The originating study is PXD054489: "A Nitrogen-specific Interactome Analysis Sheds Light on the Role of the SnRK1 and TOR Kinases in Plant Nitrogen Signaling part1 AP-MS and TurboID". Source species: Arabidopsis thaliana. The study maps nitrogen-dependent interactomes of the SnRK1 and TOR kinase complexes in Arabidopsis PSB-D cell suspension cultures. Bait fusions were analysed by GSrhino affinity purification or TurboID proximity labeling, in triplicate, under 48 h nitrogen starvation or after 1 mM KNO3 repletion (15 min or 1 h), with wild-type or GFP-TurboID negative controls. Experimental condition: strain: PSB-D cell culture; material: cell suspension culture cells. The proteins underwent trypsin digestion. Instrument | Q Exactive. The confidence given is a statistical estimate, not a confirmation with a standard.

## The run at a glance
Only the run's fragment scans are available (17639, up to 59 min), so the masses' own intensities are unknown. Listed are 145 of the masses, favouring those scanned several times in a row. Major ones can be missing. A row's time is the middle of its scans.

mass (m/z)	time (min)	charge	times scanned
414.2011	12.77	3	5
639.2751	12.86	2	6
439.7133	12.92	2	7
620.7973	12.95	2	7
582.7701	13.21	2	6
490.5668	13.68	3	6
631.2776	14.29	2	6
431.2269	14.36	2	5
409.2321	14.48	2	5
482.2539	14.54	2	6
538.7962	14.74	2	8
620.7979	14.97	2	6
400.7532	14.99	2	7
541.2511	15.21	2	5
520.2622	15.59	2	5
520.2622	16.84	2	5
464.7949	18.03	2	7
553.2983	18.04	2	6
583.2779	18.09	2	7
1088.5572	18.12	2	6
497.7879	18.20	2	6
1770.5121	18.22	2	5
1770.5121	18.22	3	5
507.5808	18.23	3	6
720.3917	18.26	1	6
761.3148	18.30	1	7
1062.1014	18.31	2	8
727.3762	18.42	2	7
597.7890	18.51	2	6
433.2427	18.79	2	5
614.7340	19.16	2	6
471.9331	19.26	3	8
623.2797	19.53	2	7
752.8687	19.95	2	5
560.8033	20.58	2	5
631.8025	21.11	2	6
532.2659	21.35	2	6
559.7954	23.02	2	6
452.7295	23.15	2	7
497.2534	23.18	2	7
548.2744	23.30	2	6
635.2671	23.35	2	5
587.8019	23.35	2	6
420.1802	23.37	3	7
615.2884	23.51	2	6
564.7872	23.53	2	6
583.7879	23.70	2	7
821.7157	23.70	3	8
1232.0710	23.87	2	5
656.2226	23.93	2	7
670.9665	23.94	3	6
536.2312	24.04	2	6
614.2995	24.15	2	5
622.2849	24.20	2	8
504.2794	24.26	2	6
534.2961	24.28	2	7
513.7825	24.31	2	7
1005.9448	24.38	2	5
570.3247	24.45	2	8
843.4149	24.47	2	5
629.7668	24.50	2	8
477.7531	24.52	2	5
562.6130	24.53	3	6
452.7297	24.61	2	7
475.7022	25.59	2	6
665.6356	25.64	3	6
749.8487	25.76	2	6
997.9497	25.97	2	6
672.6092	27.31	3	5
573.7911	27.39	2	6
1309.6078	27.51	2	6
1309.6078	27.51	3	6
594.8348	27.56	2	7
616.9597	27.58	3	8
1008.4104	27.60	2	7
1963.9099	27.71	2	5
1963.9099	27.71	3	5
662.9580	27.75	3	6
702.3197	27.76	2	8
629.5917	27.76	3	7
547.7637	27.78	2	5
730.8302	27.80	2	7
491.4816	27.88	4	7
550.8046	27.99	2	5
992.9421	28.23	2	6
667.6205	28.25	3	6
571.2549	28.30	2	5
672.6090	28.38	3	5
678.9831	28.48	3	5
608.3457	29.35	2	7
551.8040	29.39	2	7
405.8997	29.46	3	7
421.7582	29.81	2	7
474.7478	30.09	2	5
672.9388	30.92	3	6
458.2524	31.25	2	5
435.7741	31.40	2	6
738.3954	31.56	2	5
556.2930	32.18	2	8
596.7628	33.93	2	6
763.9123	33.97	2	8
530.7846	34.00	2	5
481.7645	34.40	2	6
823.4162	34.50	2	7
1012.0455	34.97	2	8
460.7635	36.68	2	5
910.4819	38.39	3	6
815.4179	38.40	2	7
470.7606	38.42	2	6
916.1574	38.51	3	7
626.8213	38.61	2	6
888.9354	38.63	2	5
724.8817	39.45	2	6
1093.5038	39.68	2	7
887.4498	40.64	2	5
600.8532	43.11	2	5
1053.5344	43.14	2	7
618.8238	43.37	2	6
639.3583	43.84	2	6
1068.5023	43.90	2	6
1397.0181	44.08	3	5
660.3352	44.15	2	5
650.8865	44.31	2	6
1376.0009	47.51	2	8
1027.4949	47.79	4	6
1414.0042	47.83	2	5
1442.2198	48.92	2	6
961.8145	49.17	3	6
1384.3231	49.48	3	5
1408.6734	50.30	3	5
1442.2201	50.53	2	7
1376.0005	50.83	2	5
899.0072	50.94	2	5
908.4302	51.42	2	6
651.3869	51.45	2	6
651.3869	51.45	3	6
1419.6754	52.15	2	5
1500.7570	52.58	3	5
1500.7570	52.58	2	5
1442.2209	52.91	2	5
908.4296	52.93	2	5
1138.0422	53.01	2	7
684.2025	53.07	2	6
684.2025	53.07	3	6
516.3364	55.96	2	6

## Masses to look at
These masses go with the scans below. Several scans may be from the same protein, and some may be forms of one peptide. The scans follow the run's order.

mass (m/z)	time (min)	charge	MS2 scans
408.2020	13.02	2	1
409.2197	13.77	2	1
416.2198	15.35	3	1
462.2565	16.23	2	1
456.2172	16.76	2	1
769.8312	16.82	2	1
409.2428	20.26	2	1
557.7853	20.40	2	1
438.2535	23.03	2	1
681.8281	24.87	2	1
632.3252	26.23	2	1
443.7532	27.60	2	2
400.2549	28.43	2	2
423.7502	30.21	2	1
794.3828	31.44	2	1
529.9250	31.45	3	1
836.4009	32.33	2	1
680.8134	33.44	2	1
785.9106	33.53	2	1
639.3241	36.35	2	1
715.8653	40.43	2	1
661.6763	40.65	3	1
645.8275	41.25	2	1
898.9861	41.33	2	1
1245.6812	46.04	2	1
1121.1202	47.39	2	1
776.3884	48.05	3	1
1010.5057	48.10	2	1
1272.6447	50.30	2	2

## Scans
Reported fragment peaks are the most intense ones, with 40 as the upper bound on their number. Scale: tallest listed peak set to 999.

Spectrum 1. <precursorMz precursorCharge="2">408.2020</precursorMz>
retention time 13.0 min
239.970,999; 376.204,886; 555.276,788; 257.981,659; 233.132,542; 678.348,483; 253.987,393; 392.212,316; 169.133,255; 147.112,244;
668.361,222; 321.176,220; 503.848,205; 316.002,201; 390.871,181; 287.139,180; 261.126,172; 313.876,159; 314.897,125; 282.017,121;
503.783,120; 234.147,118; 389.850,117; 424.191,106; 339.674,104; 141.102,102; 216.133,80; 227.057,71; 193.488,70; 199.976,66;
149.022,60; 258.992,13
What it could be: {"M(ox)LYASSK": "50%", "M(ox)IYASSK": "50%"}
Source protein: Actin-depolymerizing factor 8 (ADF8, Q570Y6) (or a close relative)
Peak identities (best match): prec-64^2 at 376.204; y5 at 555.276; a2 at 233.132; y4 at 392.212; y1 at 147.112; y6 at 668.361; y3 at 321.176; b2 at 261.126; y2 at 234.147; b3 at 424.191; y2-18 at 216.133

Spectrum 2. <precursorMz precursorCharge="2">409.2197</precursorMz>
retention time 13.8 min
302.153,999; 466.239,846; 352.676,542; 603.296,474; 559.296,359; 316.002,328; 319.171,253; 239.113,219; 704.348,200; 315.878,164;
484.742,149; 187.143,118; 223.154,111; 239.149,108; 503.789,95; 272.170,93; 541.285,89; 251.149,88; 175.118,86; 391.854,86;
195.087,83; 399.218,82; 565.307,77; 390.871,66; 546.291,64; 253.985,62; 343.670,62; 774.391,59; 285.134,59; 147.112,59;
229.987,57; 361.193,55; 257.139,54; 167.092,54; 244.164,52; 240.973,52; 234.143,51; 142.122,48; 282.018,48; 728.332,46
What it could be: {"ITHFSGR": "99%"}
Source protein: Isoleucine--tRNA ligase, cytoplasmic (At4g10320, F4JLM5)
Peak identities: y5^2 at 302.153; y4 at 466.239; y6^2 at 352.676; y5 at 603.296; y3 at 319.171; internal TH at 239.113; y6 at 704.348; a2 at 187.143; y1 at 175.118; y6-18^2 at 343.670; internal HF at 285.134; internal HF-28 at 257.139

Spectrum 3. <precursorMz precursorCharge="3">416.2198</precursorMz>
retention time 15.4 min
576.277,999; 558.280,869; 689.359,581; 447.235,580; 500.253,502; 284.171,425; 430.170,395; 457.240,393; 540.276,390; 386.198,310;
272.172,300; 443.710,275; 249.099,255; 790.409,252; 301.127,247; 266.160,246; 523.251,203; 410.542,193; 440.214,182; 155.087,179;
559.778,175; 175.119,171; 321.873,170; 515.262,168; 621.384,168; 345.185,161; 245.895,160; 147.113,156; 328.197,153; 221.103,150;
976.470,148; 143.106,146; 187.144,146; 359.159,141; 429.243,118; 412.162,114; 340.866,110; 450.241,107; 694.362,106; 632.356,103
What it could be: {"KAAGETLEYHK": "99%"}
Source protein: CBL-interacting serine/threonine-protein kinase 24 (CIPK24, Q9LDI3)
Peak identities: y4 at 576.277; y5 at 689.359; y3 at 447.235; y2 at 284.171; internal EYH at 430.170; b5 at 457.240; b6-18 at 540.276; y6 at 790.409; internal YH at 301.127; y2-18 at 266.160; prec-17^3 at 410.542; b5-17 at 440.214; y10^2 at 559.778; y5^2 at 345.185; y1 at 147.113; b4 at 328.197; y8 at 976.470; a5 at 429.243; internal EYH-18 at 412.162

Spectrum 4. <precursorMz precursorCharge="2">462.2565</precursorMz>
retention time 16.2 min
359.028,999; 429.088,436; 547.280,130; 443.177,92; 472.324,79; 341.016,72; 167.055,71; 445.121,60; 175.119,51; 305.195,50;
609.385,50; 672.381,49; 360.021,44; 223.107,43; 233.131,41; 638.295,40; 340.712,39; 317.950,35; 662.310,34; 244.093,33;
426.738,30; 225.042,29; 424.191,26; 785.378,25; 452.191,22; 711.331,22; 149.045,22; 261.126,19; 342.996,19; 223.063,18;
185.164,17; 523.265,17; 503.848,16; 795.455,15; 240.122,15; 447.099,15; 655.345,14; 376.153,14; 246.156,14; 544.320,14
What it could be: {"AGDAHIIAR": "90%"}
Source protein: Pyrophosphate--fructose 6-phosphate 1-phosphotransferase subunit alpha 2 (PFP-ALPHA2, Q9C9K3)
Peak identities: y4 at 472.324; y1 at 175.119; y5^2 at 305.195; y5 at 609.385; y6^2 at 340.712; b3 at 244.093; y8^2 at 426.738; a5 at 424.191; b5 at 452.191; y7 at 795.455; y2 at 246.156

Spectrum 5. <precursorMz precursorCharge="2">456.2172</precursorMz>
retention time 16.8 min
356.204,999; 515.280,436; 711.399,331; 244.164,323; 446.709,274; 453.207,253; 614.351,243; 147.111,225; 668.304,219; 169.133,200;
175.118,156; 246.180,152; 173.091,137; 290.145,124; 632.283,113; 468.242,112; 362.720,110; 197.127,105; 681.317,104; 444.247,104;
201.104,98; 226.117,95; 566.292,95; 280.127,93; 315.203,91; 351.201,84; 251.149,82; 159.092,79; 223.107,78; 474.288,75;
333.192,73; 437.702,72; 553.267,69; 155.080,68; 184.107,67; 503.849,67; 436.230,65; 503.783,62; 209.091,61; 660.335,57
What it could be: {"DKDGYWK": "90%"}
Source protein: ADP,ATP carrier protein 2, mitochondrial (AAC2, P40941)
Peak identities: y1 at 147.111; y5 at 668.304; b2-18 at 226.117; immonium W at 159.092; y2 at 333.192; y4 at 553.267

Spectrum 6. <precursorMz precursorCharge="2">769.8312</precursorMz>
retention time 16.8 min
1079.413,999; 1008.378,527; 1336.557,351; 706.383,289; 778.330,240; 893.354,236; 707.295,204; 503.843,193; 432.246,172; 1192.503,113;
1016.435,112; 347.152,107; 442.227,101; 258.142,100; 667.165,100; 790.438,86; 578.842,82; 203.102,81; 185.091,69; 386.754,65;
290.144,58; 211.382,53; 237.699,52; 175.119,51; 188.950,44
What it could be: {"TTSGLADDASNSEDR": "99%"}
Source protein: Brefeldin A-inhibited guanine nucleotide-exchange protein 5 (BIG5, F4IXW2)
Peak identities: y10 at 1079.413; y9 at 1008.378; y13 at 1336.557; y7 at 778.330; y8 at 893.354; y6 at 707.295; y11 at 1192.503; b4 at 347.152; b5-18 at 442.227; internal SGL at 258.142; b2 at 203.102; b2-18 at 185.091; y2 at 290.144; y1 at 175.119

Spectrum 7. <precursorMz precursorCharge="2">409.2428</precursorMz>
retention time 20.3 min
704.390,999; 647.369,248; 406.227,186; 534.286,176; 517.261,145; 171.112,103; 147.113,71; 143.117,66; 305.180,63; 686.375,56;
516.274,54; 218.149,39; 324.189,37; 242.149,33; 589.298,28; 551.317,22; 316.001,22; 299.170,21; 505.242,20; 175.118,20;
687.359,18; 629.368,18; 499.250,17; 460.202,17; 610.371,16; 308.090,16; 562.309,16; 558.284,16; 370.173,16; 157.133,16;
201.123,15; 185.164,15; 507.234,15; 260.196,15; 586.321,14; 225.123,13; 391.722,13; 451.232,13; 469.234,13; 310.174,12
What it could be: {"LGLQTSAK": "99%"}
Source protein: Ubiquitin carboxyl-terminal hydrolase 6 (UBP6, Q949Y0)
Peak identities: y7 at 704.390; y6 at 647.369; y4 at 406.227; y5 at 534.286; y5-17 at 517.261; b2 at 171.112; y1 at 147.113; a2 at 143.117; y3 at 305.180; y7-18 at 686.375; y5-18 at 516.274; y2 at 218.149; y6^2 at 324.189; internal LQ at 242.149; internal GLQ at 299.170; y7-17 at 687.359; y2-17 at 201.123

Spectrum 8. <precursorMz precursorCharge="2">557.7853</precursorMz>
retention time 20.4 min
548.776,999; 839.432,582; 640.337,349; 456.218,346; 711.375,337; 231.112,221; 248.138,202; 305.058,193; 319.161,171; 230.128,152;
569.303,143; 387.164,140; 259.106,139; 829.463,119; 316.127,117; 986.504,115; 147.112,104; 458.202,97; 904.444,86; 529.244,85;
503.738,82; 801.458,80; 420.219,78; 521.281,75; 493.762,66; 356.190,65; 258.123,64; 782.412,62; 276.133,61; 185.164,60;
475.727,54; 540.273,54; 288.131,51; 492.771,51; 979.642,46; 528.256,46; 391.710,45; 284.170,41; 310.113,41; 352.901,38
What it could be: {"QFGAAAIHGDK": "99%"}
Source protein: DEAD-box ATP-dependent RNA helicase 14 (RH14, Q8H136)
Peak identities: prec-18^2 at 548.776; y9 at 839.432; y6 at 640.337; y4 at 456.218; y7 at 711.375; a2 at 248.138; y3 at 319.161; y5 at 569.303; b4-17 at 387.164; b2-17 at 259.106; b3-17 at 316.127; y10 at 986.504; y1 at 147.112; b5-17 at 458.202; b6-17 at 529.244; y9^2 at 420.219; y7^2 at 356.190; b2-18 at 258.123; y8 at 782.412; b2 at 276.133; b10-18^2 at 475.727; b6-18 at 528.256; y8^2 at 391.710; internal HGD at 310.113

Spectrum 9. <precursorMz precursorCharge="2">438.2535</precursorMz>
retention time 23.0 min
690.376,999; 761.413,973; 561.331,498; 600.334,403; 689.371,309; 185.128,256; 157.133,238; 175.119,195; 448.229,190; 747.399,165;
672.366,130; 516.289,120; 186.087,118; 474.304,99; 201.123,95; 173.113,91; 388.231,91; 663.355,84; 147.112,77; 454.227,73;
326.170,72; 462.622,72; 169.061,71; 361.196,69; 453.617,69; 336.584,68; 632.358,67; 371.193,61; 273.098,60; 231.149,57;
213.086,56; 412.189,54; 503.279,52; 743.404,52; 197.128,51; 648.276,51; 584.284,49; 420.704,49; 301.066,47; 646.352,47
What it could be: {"IAESSLVR with an M+1 precursor": "90%"}
Source protein: Acetyl-CoA carboxylase 2 (ACC2, F4I1L3)
Peak identities: y6 at 690.376; y7 at 761.413; y5 at 561.331; b2 at 185.128; a2 at 157.133; y1 at 175.119; y6-18 at 672.366; y4 at 474.304; internal SL at 201.123; y7-18 at 743.404

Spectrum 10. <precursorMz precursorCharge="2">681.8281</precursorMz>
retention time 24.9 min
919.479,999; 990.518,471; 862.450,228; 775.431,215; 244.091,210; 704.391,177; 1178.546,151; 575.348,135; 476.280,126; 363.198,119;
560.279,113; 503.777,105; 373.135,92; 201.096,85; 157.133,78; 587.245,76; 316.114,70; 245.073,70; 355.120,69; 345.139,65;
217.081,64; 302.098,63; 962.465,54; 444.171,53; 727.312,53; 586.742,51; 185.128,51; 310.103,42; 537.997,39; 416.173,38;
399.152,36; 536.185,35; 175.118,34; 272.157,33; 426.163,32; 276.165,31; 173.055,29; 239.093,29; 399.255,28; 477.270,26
What it could be: {"AGDEAGSAEVLSTR": "99%"}
Source protein: Tetratricopeptide repeat (TPR)-like superfamily protein (At3g16760, A0A654F7W2)
Peak identities: y9 at 919.479; y10 at 990.518; y8 at 862.450; y7 at 775.431; b3 at 244.091; y6 at 704.391; y5 at 575.348; y4 at 476.280; y3 at 363.198; y11^2 at 560.279; b4 at 373.135; internal DEA at 316.114; internal DE at 245.073; b4-18 at 355.120; a4 at 345.139; internal DE-28 at 217.081; internal GDE at 302.098; b5 at 444.171; a5 at 416.173; y1 at 175.118; b5-18 at 426.163; y2 at 276.165; internal GD at 173.055

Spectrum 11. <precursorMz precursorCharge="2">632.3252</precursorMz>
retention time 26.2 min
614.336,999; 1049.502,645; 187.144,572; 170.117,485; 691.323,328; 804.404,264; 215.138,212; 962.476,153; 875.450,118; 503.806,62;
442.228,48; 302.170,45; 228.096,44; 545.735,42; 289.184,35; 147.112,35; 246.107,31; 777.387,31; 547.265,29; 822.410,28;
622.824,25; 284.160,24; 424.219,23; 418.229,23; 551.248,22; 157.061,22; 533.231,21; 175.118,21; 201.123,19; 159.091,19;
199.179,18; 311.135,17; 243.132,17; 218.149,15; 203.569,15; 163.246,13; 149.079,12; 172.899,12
What it could be: {"TLSSALGSEEAAK": "99%"}
Source protein: Inhibitor I9 domain-containing protein (Q8LAP0)
Peak identities: y11 at 1049.502; a2 at 187.144; y7 at 691.323; y8 at 804.404; b2 at 215.138; y10 at 962.476; y9 at 875.450; b5-18 at 442.228; b3 at 302.170; internal SSA-18 at 228.096; y3 at 289.184; y1 at 147.112; internal SSA at 246.107; y5 at 547.265; b3-18 at 284.160; y4 at 418.229; y2-17 at 201.123; y2 at 218.149

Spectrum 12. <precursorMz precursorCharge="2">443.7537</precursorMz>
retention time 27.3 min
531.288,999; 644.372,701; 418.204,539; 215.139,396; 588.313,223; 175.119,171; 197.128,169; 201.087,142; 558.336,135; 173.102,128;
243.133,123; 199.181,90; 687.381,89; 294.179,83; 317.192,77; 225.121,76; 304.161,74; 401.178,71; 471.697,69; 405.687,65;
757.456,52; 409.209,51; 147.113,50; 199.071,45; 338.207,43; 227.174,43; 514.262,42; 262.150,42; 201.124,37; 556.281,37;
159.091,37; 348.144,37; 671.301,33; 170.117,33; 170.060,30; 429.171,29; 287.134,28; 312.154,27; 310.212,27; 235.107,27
What it could be: {"ELIINER": "99%"}
Source protein: Clustered mitochondria protein (FMT, F4J5S1)
Peak identities: y4 at 531.288; y5 at 644.372; y3 at 418.204; a2 at 215.139; y1 at 175.119; b2 at 243.133; internal LI-28 at 199.181; b2-18 at 225.121; y2 at 304.161; y3-17 at 401.178; y6 at 757.456; b3-18 at 338.207; internal LI at 227.174; y4-17 at 514.262; y2-17 at 287.134

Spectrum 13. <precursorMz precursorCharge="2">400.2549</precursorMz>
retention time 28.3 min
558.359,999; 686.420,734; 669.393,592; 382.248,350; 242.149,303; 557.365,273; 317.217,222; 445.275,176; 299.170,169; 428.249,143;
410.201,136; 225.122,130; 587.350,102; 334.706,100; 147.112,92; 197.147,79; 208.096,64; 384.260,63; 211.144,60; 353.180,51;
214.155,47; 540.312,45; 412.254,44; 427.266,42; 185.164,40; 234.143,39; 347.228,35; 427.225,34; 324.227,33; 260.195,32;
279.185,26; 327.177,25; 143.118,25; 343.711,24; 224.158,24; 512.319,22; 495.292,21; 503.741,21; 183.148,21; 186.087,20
What it could be: {"IQIQGIK": "99%"}
Source protein: CBL-interacting serine/threonine-protein kinase 24 (CIPK24, Q9LDI3)
Peak identities: y5 at 558.359; y6 at 686.420; y6-17 at 669.393; b2 at 242.149; y3 at 317.217; y4 at 445.275; internal IQG at 299.170; y4-17 at 428.249; b2-17 at 225.122; y1 at 147.112; a2 at 214.155; b5 at 540.312; internal IQGI at 412.254; y4-18 at 427.266; internal QIQG at 427.225; y2 at 260.195; y6^2 at 343.711; a5 at 512.319; internal QG at 186.087

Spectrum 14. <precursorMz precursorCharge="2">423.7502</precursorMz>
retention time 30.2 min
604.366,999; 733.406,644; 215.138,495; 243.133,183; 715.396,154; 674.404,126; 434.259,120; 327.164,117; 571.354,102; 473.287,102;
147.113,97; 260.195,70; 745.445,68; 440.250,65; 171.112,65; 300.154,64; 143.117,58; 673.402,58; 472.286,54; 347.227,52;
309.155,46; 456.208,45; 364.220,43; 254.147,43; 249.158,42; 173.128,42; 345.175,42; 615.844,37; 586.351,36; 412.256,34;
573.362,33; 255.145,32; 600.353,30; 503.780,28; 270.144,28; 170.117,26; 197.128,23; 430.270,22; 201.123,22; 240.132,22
What it could be: {"LEGLSSIK": "99%"}
Source protein: CBL-interacting serine/threonine-protein kinase 24 (CIPK24, Q9LDI3)
Peak identities: y6 at 604.366; y7 at 733.406; a2 at 215.138; b2 at 243.133; y7-18 at 715.396; y4 at 434.259; y1 at 147.113; y2 at 260.195; internal GL at 171.112; b3 at 300.154; internal GL-28 at 143.117; y3 at 347.227; internal LS-28 at 173.128; internal GLSS at 345.175; y6-18 at 586.351; internal LS at 201.123

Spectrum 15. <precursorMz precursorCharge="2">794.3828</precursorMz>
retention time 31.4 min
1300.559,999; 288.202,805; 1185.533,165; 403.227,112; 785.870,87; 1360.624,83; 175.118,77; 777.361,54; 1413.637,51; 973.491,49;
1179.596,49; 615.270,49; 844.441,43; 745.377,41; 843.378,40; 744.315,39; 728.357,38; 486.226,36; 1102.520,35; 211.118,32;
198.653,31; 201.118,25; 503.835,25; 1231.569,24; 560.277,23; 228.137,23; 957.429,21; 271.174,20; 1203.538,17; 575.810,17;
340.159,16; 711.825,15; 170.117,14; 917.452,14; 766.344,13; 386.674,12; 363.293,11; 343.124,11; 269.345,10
What it could be: {"AREEEEVNLDDIR": "99%"}
Source protein: CBL-interacting serine/threonine-protein kinase 24 (CIPK24, Q9LDI3)
Peak identities: b11 at 1300.559; y2 at 288.202; b10 at 1185.533; y3 at 403.227; prec-17^2 at 785.870; y11 at 1360.624; y1 at 175.118; b12 at 1413.637; y8 at 973.491; b5 at 615.270; y7 at 844.441; y6 at 745.377; b7 at 843.378; b6 at 744.315; y6-17 at 728.357; b4 at 486.226; y9 at 1102.520; b2-17 at 211.118; y10 at 1231.569; b8 at 957.429; y2-17 at 271.174; b3-17 at 340.159

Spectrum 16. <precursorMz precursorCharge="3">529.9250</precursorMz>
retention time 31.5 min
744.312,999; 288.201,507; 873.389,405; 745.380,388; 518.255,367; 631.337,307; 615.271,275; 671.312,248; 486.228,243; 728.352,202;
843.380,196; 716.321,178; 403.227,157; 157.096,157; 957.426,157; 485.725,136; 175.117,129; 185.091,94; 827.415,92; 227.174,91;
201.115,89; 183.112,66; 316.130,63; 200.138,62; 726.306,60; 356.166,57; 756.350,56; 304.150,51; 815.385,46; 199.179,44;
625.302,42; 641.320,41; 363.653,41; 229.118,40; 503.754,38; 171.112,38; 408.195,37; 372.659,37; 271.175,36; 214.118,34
The same neutral mass as scan 15, in a different charge state and at about the same time. Shared peaks include that scan's b5, b6, b7, b8, y1, y2, y3 and y6.
What it could be: {"AREEEEVNLDDIR": "99%"}
Source protein: CBL-interacting serine/threonine-protein kinase 24 (CIPK24, Q9LDI3)
Peak identities: b6 at 744.312; y2 at 288.201; y6 at 745.380; y4 at 518.255; y5 at 631.337; b5 at 615.271; b4 at 486.228; y6-17 at 728.352; b7 at 843.380; a6 at 716.321; y3 at 403.227; b8 at 957.426; y1 at 175.117; y7-17 at 827.415; b6-18 at 726.306; a7 at 815.385; b6-18^2 at 363.653; internal EV at 229.118; b6^2 at 372.659; y2-17 at 271.175; internal VN at 214.118

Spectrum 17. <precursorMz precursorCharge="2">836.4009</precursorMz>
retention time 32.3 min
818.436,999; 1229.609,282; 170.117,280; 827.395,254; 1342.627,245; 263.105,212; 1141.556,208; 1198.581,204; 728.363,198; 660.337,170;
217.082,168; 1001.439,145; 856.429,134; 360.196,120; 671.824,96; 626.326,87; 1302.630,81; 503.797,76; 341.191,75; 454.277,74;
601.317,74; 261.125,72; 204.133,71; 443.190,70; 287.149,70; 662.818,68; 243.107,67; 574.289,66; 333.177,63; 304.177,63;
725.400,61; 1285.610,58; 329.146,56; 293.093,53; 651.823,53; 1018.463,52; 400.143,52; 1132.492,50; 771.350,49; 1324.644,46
What it could be: {"SEIGSGPTSMVGDIHGK": "99%"}
Source protein: Tetratricopeptide repeat (TPR)-like superfamily protein (At3g16760, A0A654F7W2)
Peak identities: prec-18^2 at 827.395; y14 at 1342.627; y11 at 1141.556; y12 at 1198.581; y15^2 at 728.363; b2 at 217.082; y8 at 856.429; y14^2 at 671.824; y6 at 626.326; y3 at 341.191; y4 at 454.277; y2 at 204.133; y14-18^2 at 662.818; y7 at 725.400; y13 at 1285.610; y14-18 at 1324.644

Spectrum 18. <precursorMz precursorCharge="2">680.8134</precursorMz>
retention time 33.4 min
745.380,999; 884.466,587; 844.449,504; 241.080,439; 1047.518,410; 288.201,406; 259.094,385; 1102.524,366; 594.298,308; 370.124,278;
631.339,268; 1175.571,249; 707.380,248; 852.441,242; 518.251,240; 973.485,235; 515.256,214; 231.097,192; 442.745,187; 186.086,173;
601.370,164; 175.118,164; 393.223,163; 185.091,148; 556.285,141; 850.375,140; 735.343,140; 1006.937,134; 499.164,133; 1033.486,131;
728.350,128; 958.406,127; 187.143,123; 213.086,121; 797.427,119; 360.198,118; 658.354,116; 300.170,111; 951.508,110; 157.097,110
Compared with scan 15, the neutral mass is about 227.14 Da lighter. Shared peaks include that scan's y1, y2, y6, y7, y8 and y9. Moved by the same mass: scan 15's b4 to 259.094 (b2 here), b10 to 958.406 (b8 here).
What it could be: {"EEEEVNLDDIR": "99%"}
Source protein: CBL-interacting serine/threonine-protein kinase 24 (CIPK24, Q9LDI3)
Peak identities: y6 at 745.380; y7 at 844.449; b2-18 at 241.080; y2 at 288.201; b2 at 259.094; y9 at 1102.524; b3-18 at 370.124; y5 at 631.339; y4 at 518.251; y8 at 973.485; a2 at 231.097; y1 at 175.118; b4-18 at 499.164; y6-17 at 728.350; b8 at 958.406

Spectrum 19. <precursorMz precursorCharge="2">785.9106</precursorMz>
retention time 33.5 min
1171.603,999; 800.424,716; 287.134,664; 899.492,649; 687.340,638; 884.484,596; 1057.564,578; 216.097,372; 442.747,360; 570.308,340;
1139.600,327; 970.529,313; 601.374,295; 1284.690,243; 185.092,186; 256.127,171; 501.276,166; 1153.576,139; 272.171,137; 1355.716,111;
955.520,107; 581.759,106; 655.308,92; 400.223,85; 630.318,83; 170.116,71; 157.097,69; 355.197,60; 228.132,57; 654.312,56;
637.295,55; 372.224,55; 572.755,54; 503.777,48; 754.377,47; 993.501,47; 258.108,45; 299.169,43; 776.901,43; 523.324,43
What it could be: {"TNALNSAVLGETQPR": "99%"}
Source protein: Clustered mitochondria protein (FMT, F4J5S1)
Peak identities: b12 at 1171.603; y7 at 800.424; b3 at 287.134; y8 at 899.492; y6 at 687.340; b9 at 884.484; y10 at 1057.564; b2 at 216.097; y9 at 970.529; y12 at 1284.690; y4 at 501.276; b12-18 at 1153.576; y2 at 272.171; y13 at 1355.716; b7-17 at 655.308; b4 at 400.223; y5 at 630.318; internal LN at 228.132; b7-18 at 654.312; a4 at 372.224; b8-17 at 754.377; internal NAL at 299.169; prec-18^2 at 776.901

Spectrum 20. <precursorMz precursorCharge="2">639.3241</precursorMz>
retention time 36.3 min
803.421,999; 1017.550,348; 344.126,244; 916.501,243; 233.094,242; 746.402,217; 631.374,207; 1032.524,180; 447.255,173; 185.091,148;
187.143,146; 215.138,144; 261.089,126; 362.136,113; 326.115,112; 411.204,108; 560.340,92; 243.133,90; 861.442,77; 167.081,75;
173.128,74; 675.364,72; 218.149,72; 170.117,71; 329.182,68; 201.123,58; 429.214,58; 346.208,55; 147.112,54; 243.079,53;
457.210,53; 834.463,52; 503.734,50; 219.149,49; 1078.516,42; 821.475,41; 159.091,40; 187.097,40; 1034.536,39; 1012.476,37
What it could be: {"EMTLGDALTQAK": "99%"}
Source protein: Brefeldin A-inhibited guanine nucleotide-exchange protein 5 (BIG5, F4IXW2)
Peak identities: y8 at 803.421; y10 at 1017.550; b3-18 at 344.126; y9 at 916.501; a2 at 233.094; y7 at 746.402; y6 at 631.374; y4 at 447.255; internal TL-28 at 187.143; internal TL at 215.138; b2 at 261.089; b3 at 362.136; y5 at 560.340; y2 at 218.149; y3-17 at 329.182; y2-17 at 201.123; y3 at 346.208; y1 at 147.112; b2-18 at 243.079; b4-18 at 457.210

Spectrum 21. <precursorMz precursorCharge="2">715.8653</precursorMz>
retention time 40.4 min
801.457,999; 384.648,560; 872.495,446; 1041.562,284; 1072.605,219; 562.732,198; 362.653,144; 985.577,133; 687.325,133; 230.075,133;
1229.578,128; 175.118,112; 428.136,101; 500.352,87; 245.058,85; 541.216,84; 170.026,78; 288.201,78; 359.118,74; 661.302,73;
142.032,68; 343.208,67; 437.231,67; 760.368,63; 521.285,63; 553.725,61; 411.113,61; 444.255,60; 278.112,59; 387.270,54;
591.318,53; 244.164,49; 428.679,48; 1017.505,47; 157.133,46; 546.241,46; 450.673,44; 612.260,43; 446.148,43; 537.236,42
What it could be: {"DNESLAPIFTPAR": "99%"}
Source protein: TOM1-like protein 1 (TOL1, Q9LFL3)
Peak identities: y7 at 801.457; y8 at 872.495; y10 at 1072.605; y9 at 985.577; b2 at 230.075; y1 at 175.118; b4-18 at 428.136; b5-18 at 541.216; b3 at 359.118; y3 at 343.208; y4 at 444.255; y5 at 591.318; b6-18 at 612.260; b4 at 446.148

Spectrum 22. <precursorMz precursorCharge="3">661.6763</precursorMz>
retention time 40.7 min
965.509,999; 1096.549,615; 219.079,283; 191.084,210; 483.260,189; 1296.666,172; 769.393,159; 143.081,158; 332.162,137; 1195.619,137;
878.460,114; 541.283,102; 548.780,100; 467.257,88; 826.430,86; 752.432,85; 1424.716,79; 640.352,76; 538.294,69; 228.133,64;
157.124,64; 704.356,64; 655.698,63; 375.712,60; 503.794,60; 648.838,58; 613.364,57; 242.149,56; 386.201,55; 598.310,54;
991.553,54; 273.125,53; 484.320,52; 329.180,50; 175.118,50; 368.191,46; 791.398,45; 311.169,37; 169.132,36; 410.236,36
What it could be: {"SMIAGVQTVMPVEVTQHR": "99%"}
Source protein: At5g02890 (At5g02890, Q9LYZ6)
Peak identities: y8 at 965.509; y9 at 1096.549; b2 at 219.079; a2 at 191.084; y8^2 at 483.260; y11 at 1296.666; y6 at 769.393; b3 at 332.162; y10 at 1195.619; y4 at 541.283; y9^2 at 548.780; y15^2 at 826.430; y12 at 1424.716; y5 at 640.352; internal VQ at 228.133; y12-17^2 at 704.356; y11^2 at 648.838; internal IAG at 242.149; internal GVQT at 386.201; y10^2 at 598.310; internal VQT at 329.180; y1 at 175.118; internal VQT-18 at 311.169

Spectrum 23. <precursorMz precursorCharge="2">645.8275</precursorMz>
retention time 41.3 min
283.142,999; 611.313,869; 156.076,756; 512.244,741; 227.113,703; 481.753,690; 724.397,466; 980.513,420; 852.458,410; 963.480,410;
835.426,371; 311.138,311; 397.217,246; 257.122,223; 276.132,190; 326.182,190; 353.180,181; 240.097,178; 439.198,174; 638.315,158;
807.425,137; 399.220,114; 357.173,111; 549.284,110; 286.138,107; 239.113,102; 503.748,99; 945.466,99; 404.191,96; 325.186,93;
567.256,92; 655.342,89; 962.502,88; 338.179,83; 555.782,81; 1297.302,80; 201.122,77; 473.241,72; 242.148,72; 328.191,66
What it could be: {"YFQQLVDAVAH": "99%"}
Source protein: CBL-interacting serine/threonine-protein kinase 24 (CIPK24, Q9LDI3)
Peak identities: a2 at 283.142; y6 at 611.313; y1 at 156.076; y5 at 512.244; y2 at 227.113; y9-18^2 at 481.753; y7 at 724.397; y9 at 980.513; y8 at 852.458; y9-17 at 963.480; y8-17 at 835.426; b2 at 311.138; y4 at 397.217; internal QQ at 257.122; internal FQ at 276.132; y3 at 326.182; b3 at 439.198; internal LVDA at 399.220; internal DAVA at 357.173; internal VDA at 286.138; internal FQQ at 404.191; b4 at 567.256; y9-18 at 962.502; y10-17^2 at 555.782; internal QL at 242.148

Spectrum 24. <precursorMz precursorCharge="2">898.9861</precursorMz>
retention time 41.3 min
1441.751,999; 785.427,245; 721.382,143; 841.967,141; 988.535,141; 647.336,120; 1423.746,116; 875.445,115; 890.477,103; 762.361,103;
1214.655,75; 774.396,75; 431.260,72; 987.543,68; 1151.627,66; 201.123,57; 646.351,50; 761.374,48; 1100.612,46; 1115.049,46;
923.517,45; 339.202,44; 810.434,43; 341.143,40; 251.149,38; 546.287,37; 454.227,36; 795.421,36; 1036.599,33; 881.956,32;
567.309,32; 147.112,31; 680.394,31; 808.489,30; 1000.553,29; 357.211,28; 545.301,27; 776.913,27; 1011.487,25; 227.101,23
What it could be: {"DLKPENLLLDTNGNLK": "90%"}
Source protein: CBL-interacting serine/threonine-protein kinase 24 (CIPK24, Q9LDI3)
Peak identities: b13 at 1423.746; prec-17^2 at 890.477; y11 at 1214.655; y4 at 431.260; y9 at 987.543; b10 at 1151.627; a2 at 201.123; y6 at 646.351; y7 at 761.374; b8 at 923.517; b3-18 at 339.202; b7 at 810.434; internal PEN at 341.143; internal PENL at 454.227; b9 at 1036.599; b10-18^2 at 567.309; y1 at 147.112; internal PENLLL at 680.394; b3 at 357.211; y5 at 545.301

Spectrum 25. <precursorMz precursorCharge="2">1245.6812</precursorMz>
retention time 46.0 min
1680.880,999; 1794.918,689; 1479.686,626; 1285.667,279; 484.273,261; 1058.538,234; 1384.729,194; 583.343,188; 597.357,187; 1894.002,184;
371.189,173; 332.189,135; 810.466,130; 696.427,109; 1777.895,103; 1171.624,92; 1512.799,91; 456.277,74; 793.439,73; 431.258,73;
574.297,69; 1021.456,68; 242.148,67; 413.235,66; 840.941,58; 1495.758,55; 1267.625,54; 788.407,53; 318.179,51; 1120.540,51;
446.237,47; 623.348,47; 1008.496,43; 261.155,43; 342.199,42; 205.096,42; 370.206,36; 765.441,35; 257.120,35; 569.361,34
What it could be: {"IAADLLVNPAQVNIGNVDELVANK": "99%"}
Source protein: DEAD-box ATP-dependent RNA helicase 14 (RH14, Q8H136) (or a close relative)
Peak identities: y16 at 1680.880; y17 at 1794.918; y12 at 1285.667; b5 at 484.273; y10 at 1058.538; y13 at 1384.729; b6 at 597.357; y18 at 1894.002; b4 at 371.189; y3 at 332.189; b8 at 810.466; b7 at 696.427; y17-17 at 1777.895; y11 at 1171.624; y14 at 1512.799; a5 at 456.277; b8-17 at 793.439; y4 at 431.258; internal ADLL at 413.235; y16^2 at 840.941; y14-17 at 1495.758; y7 at 788.407; internal PAQVNI at 623.348; y2 at 261.155; internal DLL at 342.199; a6 at 569.361

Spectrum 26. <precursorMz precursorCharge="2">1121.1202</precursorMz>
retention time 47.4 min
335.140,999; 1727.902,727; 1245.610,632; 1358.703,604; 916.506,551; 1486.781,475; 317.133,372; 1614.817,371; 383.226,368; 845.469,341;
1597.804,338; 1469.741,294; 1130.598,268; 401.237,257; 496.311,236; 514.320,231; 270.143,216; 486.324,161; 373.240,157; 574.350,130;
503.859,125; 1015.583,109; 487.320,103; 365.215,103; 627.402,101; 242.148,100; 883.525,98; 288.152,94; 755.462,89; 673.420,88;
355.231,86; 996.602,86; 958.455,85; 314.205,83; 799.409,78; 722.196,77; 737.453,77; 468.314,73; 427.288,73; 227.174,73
What it could be: {"LSSIILQQLDDVAGDVSGLAVK": "99%"}
Source protein: Cullin-associated NEDD8-dissociated protein 1 (CAND1, Q8L5Y6)
Peak identities: y17 at 1727.902; y13 at 1245.610; y14 at 1358.703; y10 at 916.506; y15 at 1486.781; y16 at 1614.817; b4-18 at 383.226; y9 at 845.469; y16-17 at 1597.804; y15-17 at 1469.741; y12 at 1130.598; b4 at 401.237; b5-18 at 496.311; b5 at 514.320; b3-18 at 270.143; a5 at 486.324; a4 at 373.240; y6 at 574.350; y11 at 1015.583; y5 at 487.320; b6 at 627.402; internal LQ at 242.148; b8 at 883.525; b3 at 288.152; b7 at 755.462; y7 at 673.420; internal ILQ at 355.231; b9 at 996.602; internal SII at 314.205; y16-17^2 at 799.409; b7-18 at 737.453; internal IILQ at 468.314; internal SIIL at 427.288; internal II at 227.174

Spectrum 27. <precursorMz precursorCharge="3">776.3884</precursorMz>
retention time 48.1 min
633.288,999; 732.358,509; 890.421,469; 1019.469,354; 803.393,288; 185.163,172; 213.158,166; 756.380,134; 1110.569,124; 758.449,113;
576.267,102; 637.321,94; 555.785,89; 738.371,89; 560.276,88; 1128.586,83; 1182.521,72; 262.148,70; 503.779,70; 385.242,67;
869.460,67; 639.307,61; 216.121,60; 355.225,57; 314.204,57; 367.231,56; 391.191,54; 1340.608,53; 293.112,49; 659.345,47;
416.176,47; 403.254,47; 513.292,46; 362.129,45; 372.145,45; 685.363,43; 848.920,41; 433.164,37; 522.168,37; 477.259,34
What it could be: unknown

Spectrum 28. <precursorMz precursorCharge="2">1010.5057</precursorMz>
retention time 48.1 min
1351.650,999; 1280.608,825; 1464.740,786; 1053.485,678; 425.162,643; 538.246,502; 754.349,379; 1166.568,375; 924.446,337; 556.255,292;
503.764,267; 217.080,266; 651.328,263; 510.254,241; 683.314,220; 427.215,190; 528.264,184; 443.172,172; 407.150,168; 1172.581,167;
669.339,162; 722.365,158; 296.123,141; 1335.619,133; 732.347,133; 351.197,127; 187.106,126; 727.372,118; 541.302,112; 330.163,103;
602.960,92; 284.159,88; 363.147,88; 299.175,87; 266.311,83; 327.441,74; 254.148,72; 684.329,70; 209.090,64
What it could be: {"EPSEIIANIEAVANSMGFK": "99%"}
Source protein: CBL-interacting serine/threonine-protein kinase 24 (CIPK24, Q9LDI3)
Peak identities: y13 at 1351.650; y12 at 1280.608; y14 at 1464.740; y10 at 1053.485; b4-18 at 425.162; b5-18 at 538.246; y7 at 754.349; y11 at 1166.568; y9 at 924.446; b5 at 556.255; internal SE at 217.080; b6-18 at 651.328; y6 at 683.314; internal PSEI at 427.215; b4 at 443.172; b6 at 669.339; b7-18 at 722.365; b3-18 at 296.123; y3 at 351.197; internal SEI at 330.163; b2-18 at 209.090

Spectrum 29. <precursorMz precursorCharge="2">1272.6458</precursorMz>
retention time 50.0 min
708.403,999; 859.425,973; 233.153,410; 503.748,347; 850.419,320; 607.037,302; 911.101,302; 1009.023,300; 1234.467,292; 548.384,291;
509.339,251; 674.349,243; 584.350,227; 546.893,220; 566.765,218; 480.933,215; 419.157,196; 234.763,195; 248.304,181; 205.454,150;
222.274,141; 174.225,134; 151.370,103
What it could be: no reliable match

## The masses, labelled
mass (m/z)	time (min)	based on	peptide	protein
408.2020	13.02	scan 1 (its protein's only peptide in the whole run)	M(ox)LYASSK (I or L uncertain)	ADF8 (or a close relative) (rests on one peptide)
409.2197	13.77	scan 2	ITHFSGR	At4g10320
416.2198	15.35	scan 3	KAAGETLEYHK	CIPK24
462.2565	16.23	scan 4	AGDAHIIAR	PFP-ALPHA2
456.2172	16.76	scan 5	DKDGYWK	AAC2
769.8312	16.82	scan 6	TTSGLADDASNSEDR	BIG5
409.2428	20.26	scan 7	LGLQTSAK	UBP6
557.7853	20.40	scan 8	QFGAAAIHGDK	RH14
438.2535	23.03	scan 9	IAESSLVR with an M+1 precursor	ACC2
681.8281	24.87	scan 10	AGDEAGSAEVLSTR	Tetratricopeptide repeat (TPR)-like superfamily protein (A0A654F7W2)
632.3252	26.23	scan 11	TLSSALGSEEAAK	Inhibitor I9 domain-containing protein (Q8LAP0)
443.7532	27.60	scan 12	ELIINER	FMT
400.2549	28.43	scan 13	IQIQGIK	CIPK24
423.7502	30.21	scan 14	LEGLSSIK	CIPK24
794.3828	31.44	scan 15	AREEEEVNLDDIR	CIPK24
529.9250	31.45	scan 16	AREEEEVNLDDIR	CIPK24
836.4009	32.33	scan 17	SEIGSGPTSMVGDIHGK	Tetratricopeptide repeat (TPR)-like superfamily protein (A0A654F7W2)
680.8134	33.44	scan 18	EEEEVNLDDIR	CIPK24
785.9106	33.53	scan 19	TNALNSAVLGETQPR	FMT
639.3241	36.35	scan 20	EMTLGDALTQAK	BIG5
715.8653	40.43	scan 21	DNESLAPIFTPAR	TOL1
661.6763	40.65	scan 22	SMIAGVQTVMPVEVTQHR	At5g02890 (Q9LYZ6)
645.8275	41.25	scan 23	YFQQLVDAVAH	CIPK24
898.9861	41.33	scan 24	DLKPENLLLDTNGNLK	CIPK24
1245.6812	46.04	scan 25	IAADLLVNPAQVNIGNVDELVANK	RH14 (or a close relative)
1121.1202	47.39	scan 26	LSSIILQQLDDVAGDVSGLAVK	CAND1
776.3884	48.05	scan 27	unknown	-
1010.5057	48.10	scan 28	EPSEIIANIEAVANSMGFK	CIPK24
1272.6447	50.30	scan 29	unknown	-

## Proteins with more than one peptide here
- Scans 3, 13, 14, 15, 16, 18, 23, 24 and 28: 8 peptides of CBL-interacting serine/threonine-protein kinase 24 (CIPK24, Q9LDI3). These scans cover residues 114-124, 134-149, 253-259, 273-285, 346-364, 374-381 and 405-415 of its 446 residues.
- Scans 6 and 20: 2 peptides of Brefeldin A-inhibited guanine nucleotide-exchange protein 5 (BIG5, F4IXW2). These scans cover residues 273-284 and 1624-1638 of its 1739 residues.
- Scans 8 and 25: 2 peptides of DEAD-box ATP-dependent RNA helicase 14 (RH14, Q8H136). These scans cover residues 352-375 and 426-436 of its 619 residues. 1 of the peptides could also come from a close relative.
- Scans 10 and 17: 2 peptides of Tetratricopeptide repeat (TPR)-like superfamily protein (At3g16760, A0A654F7W2). These scans cover residues 71-87 and 386-399 of its 475 residues.
- Scans 12 and 19: 2 peptides of Clustered mitochondria protein (FMT, F4J5S1). These scans cover residues 1093-1099 and 1292-1306 of its 1407 residues.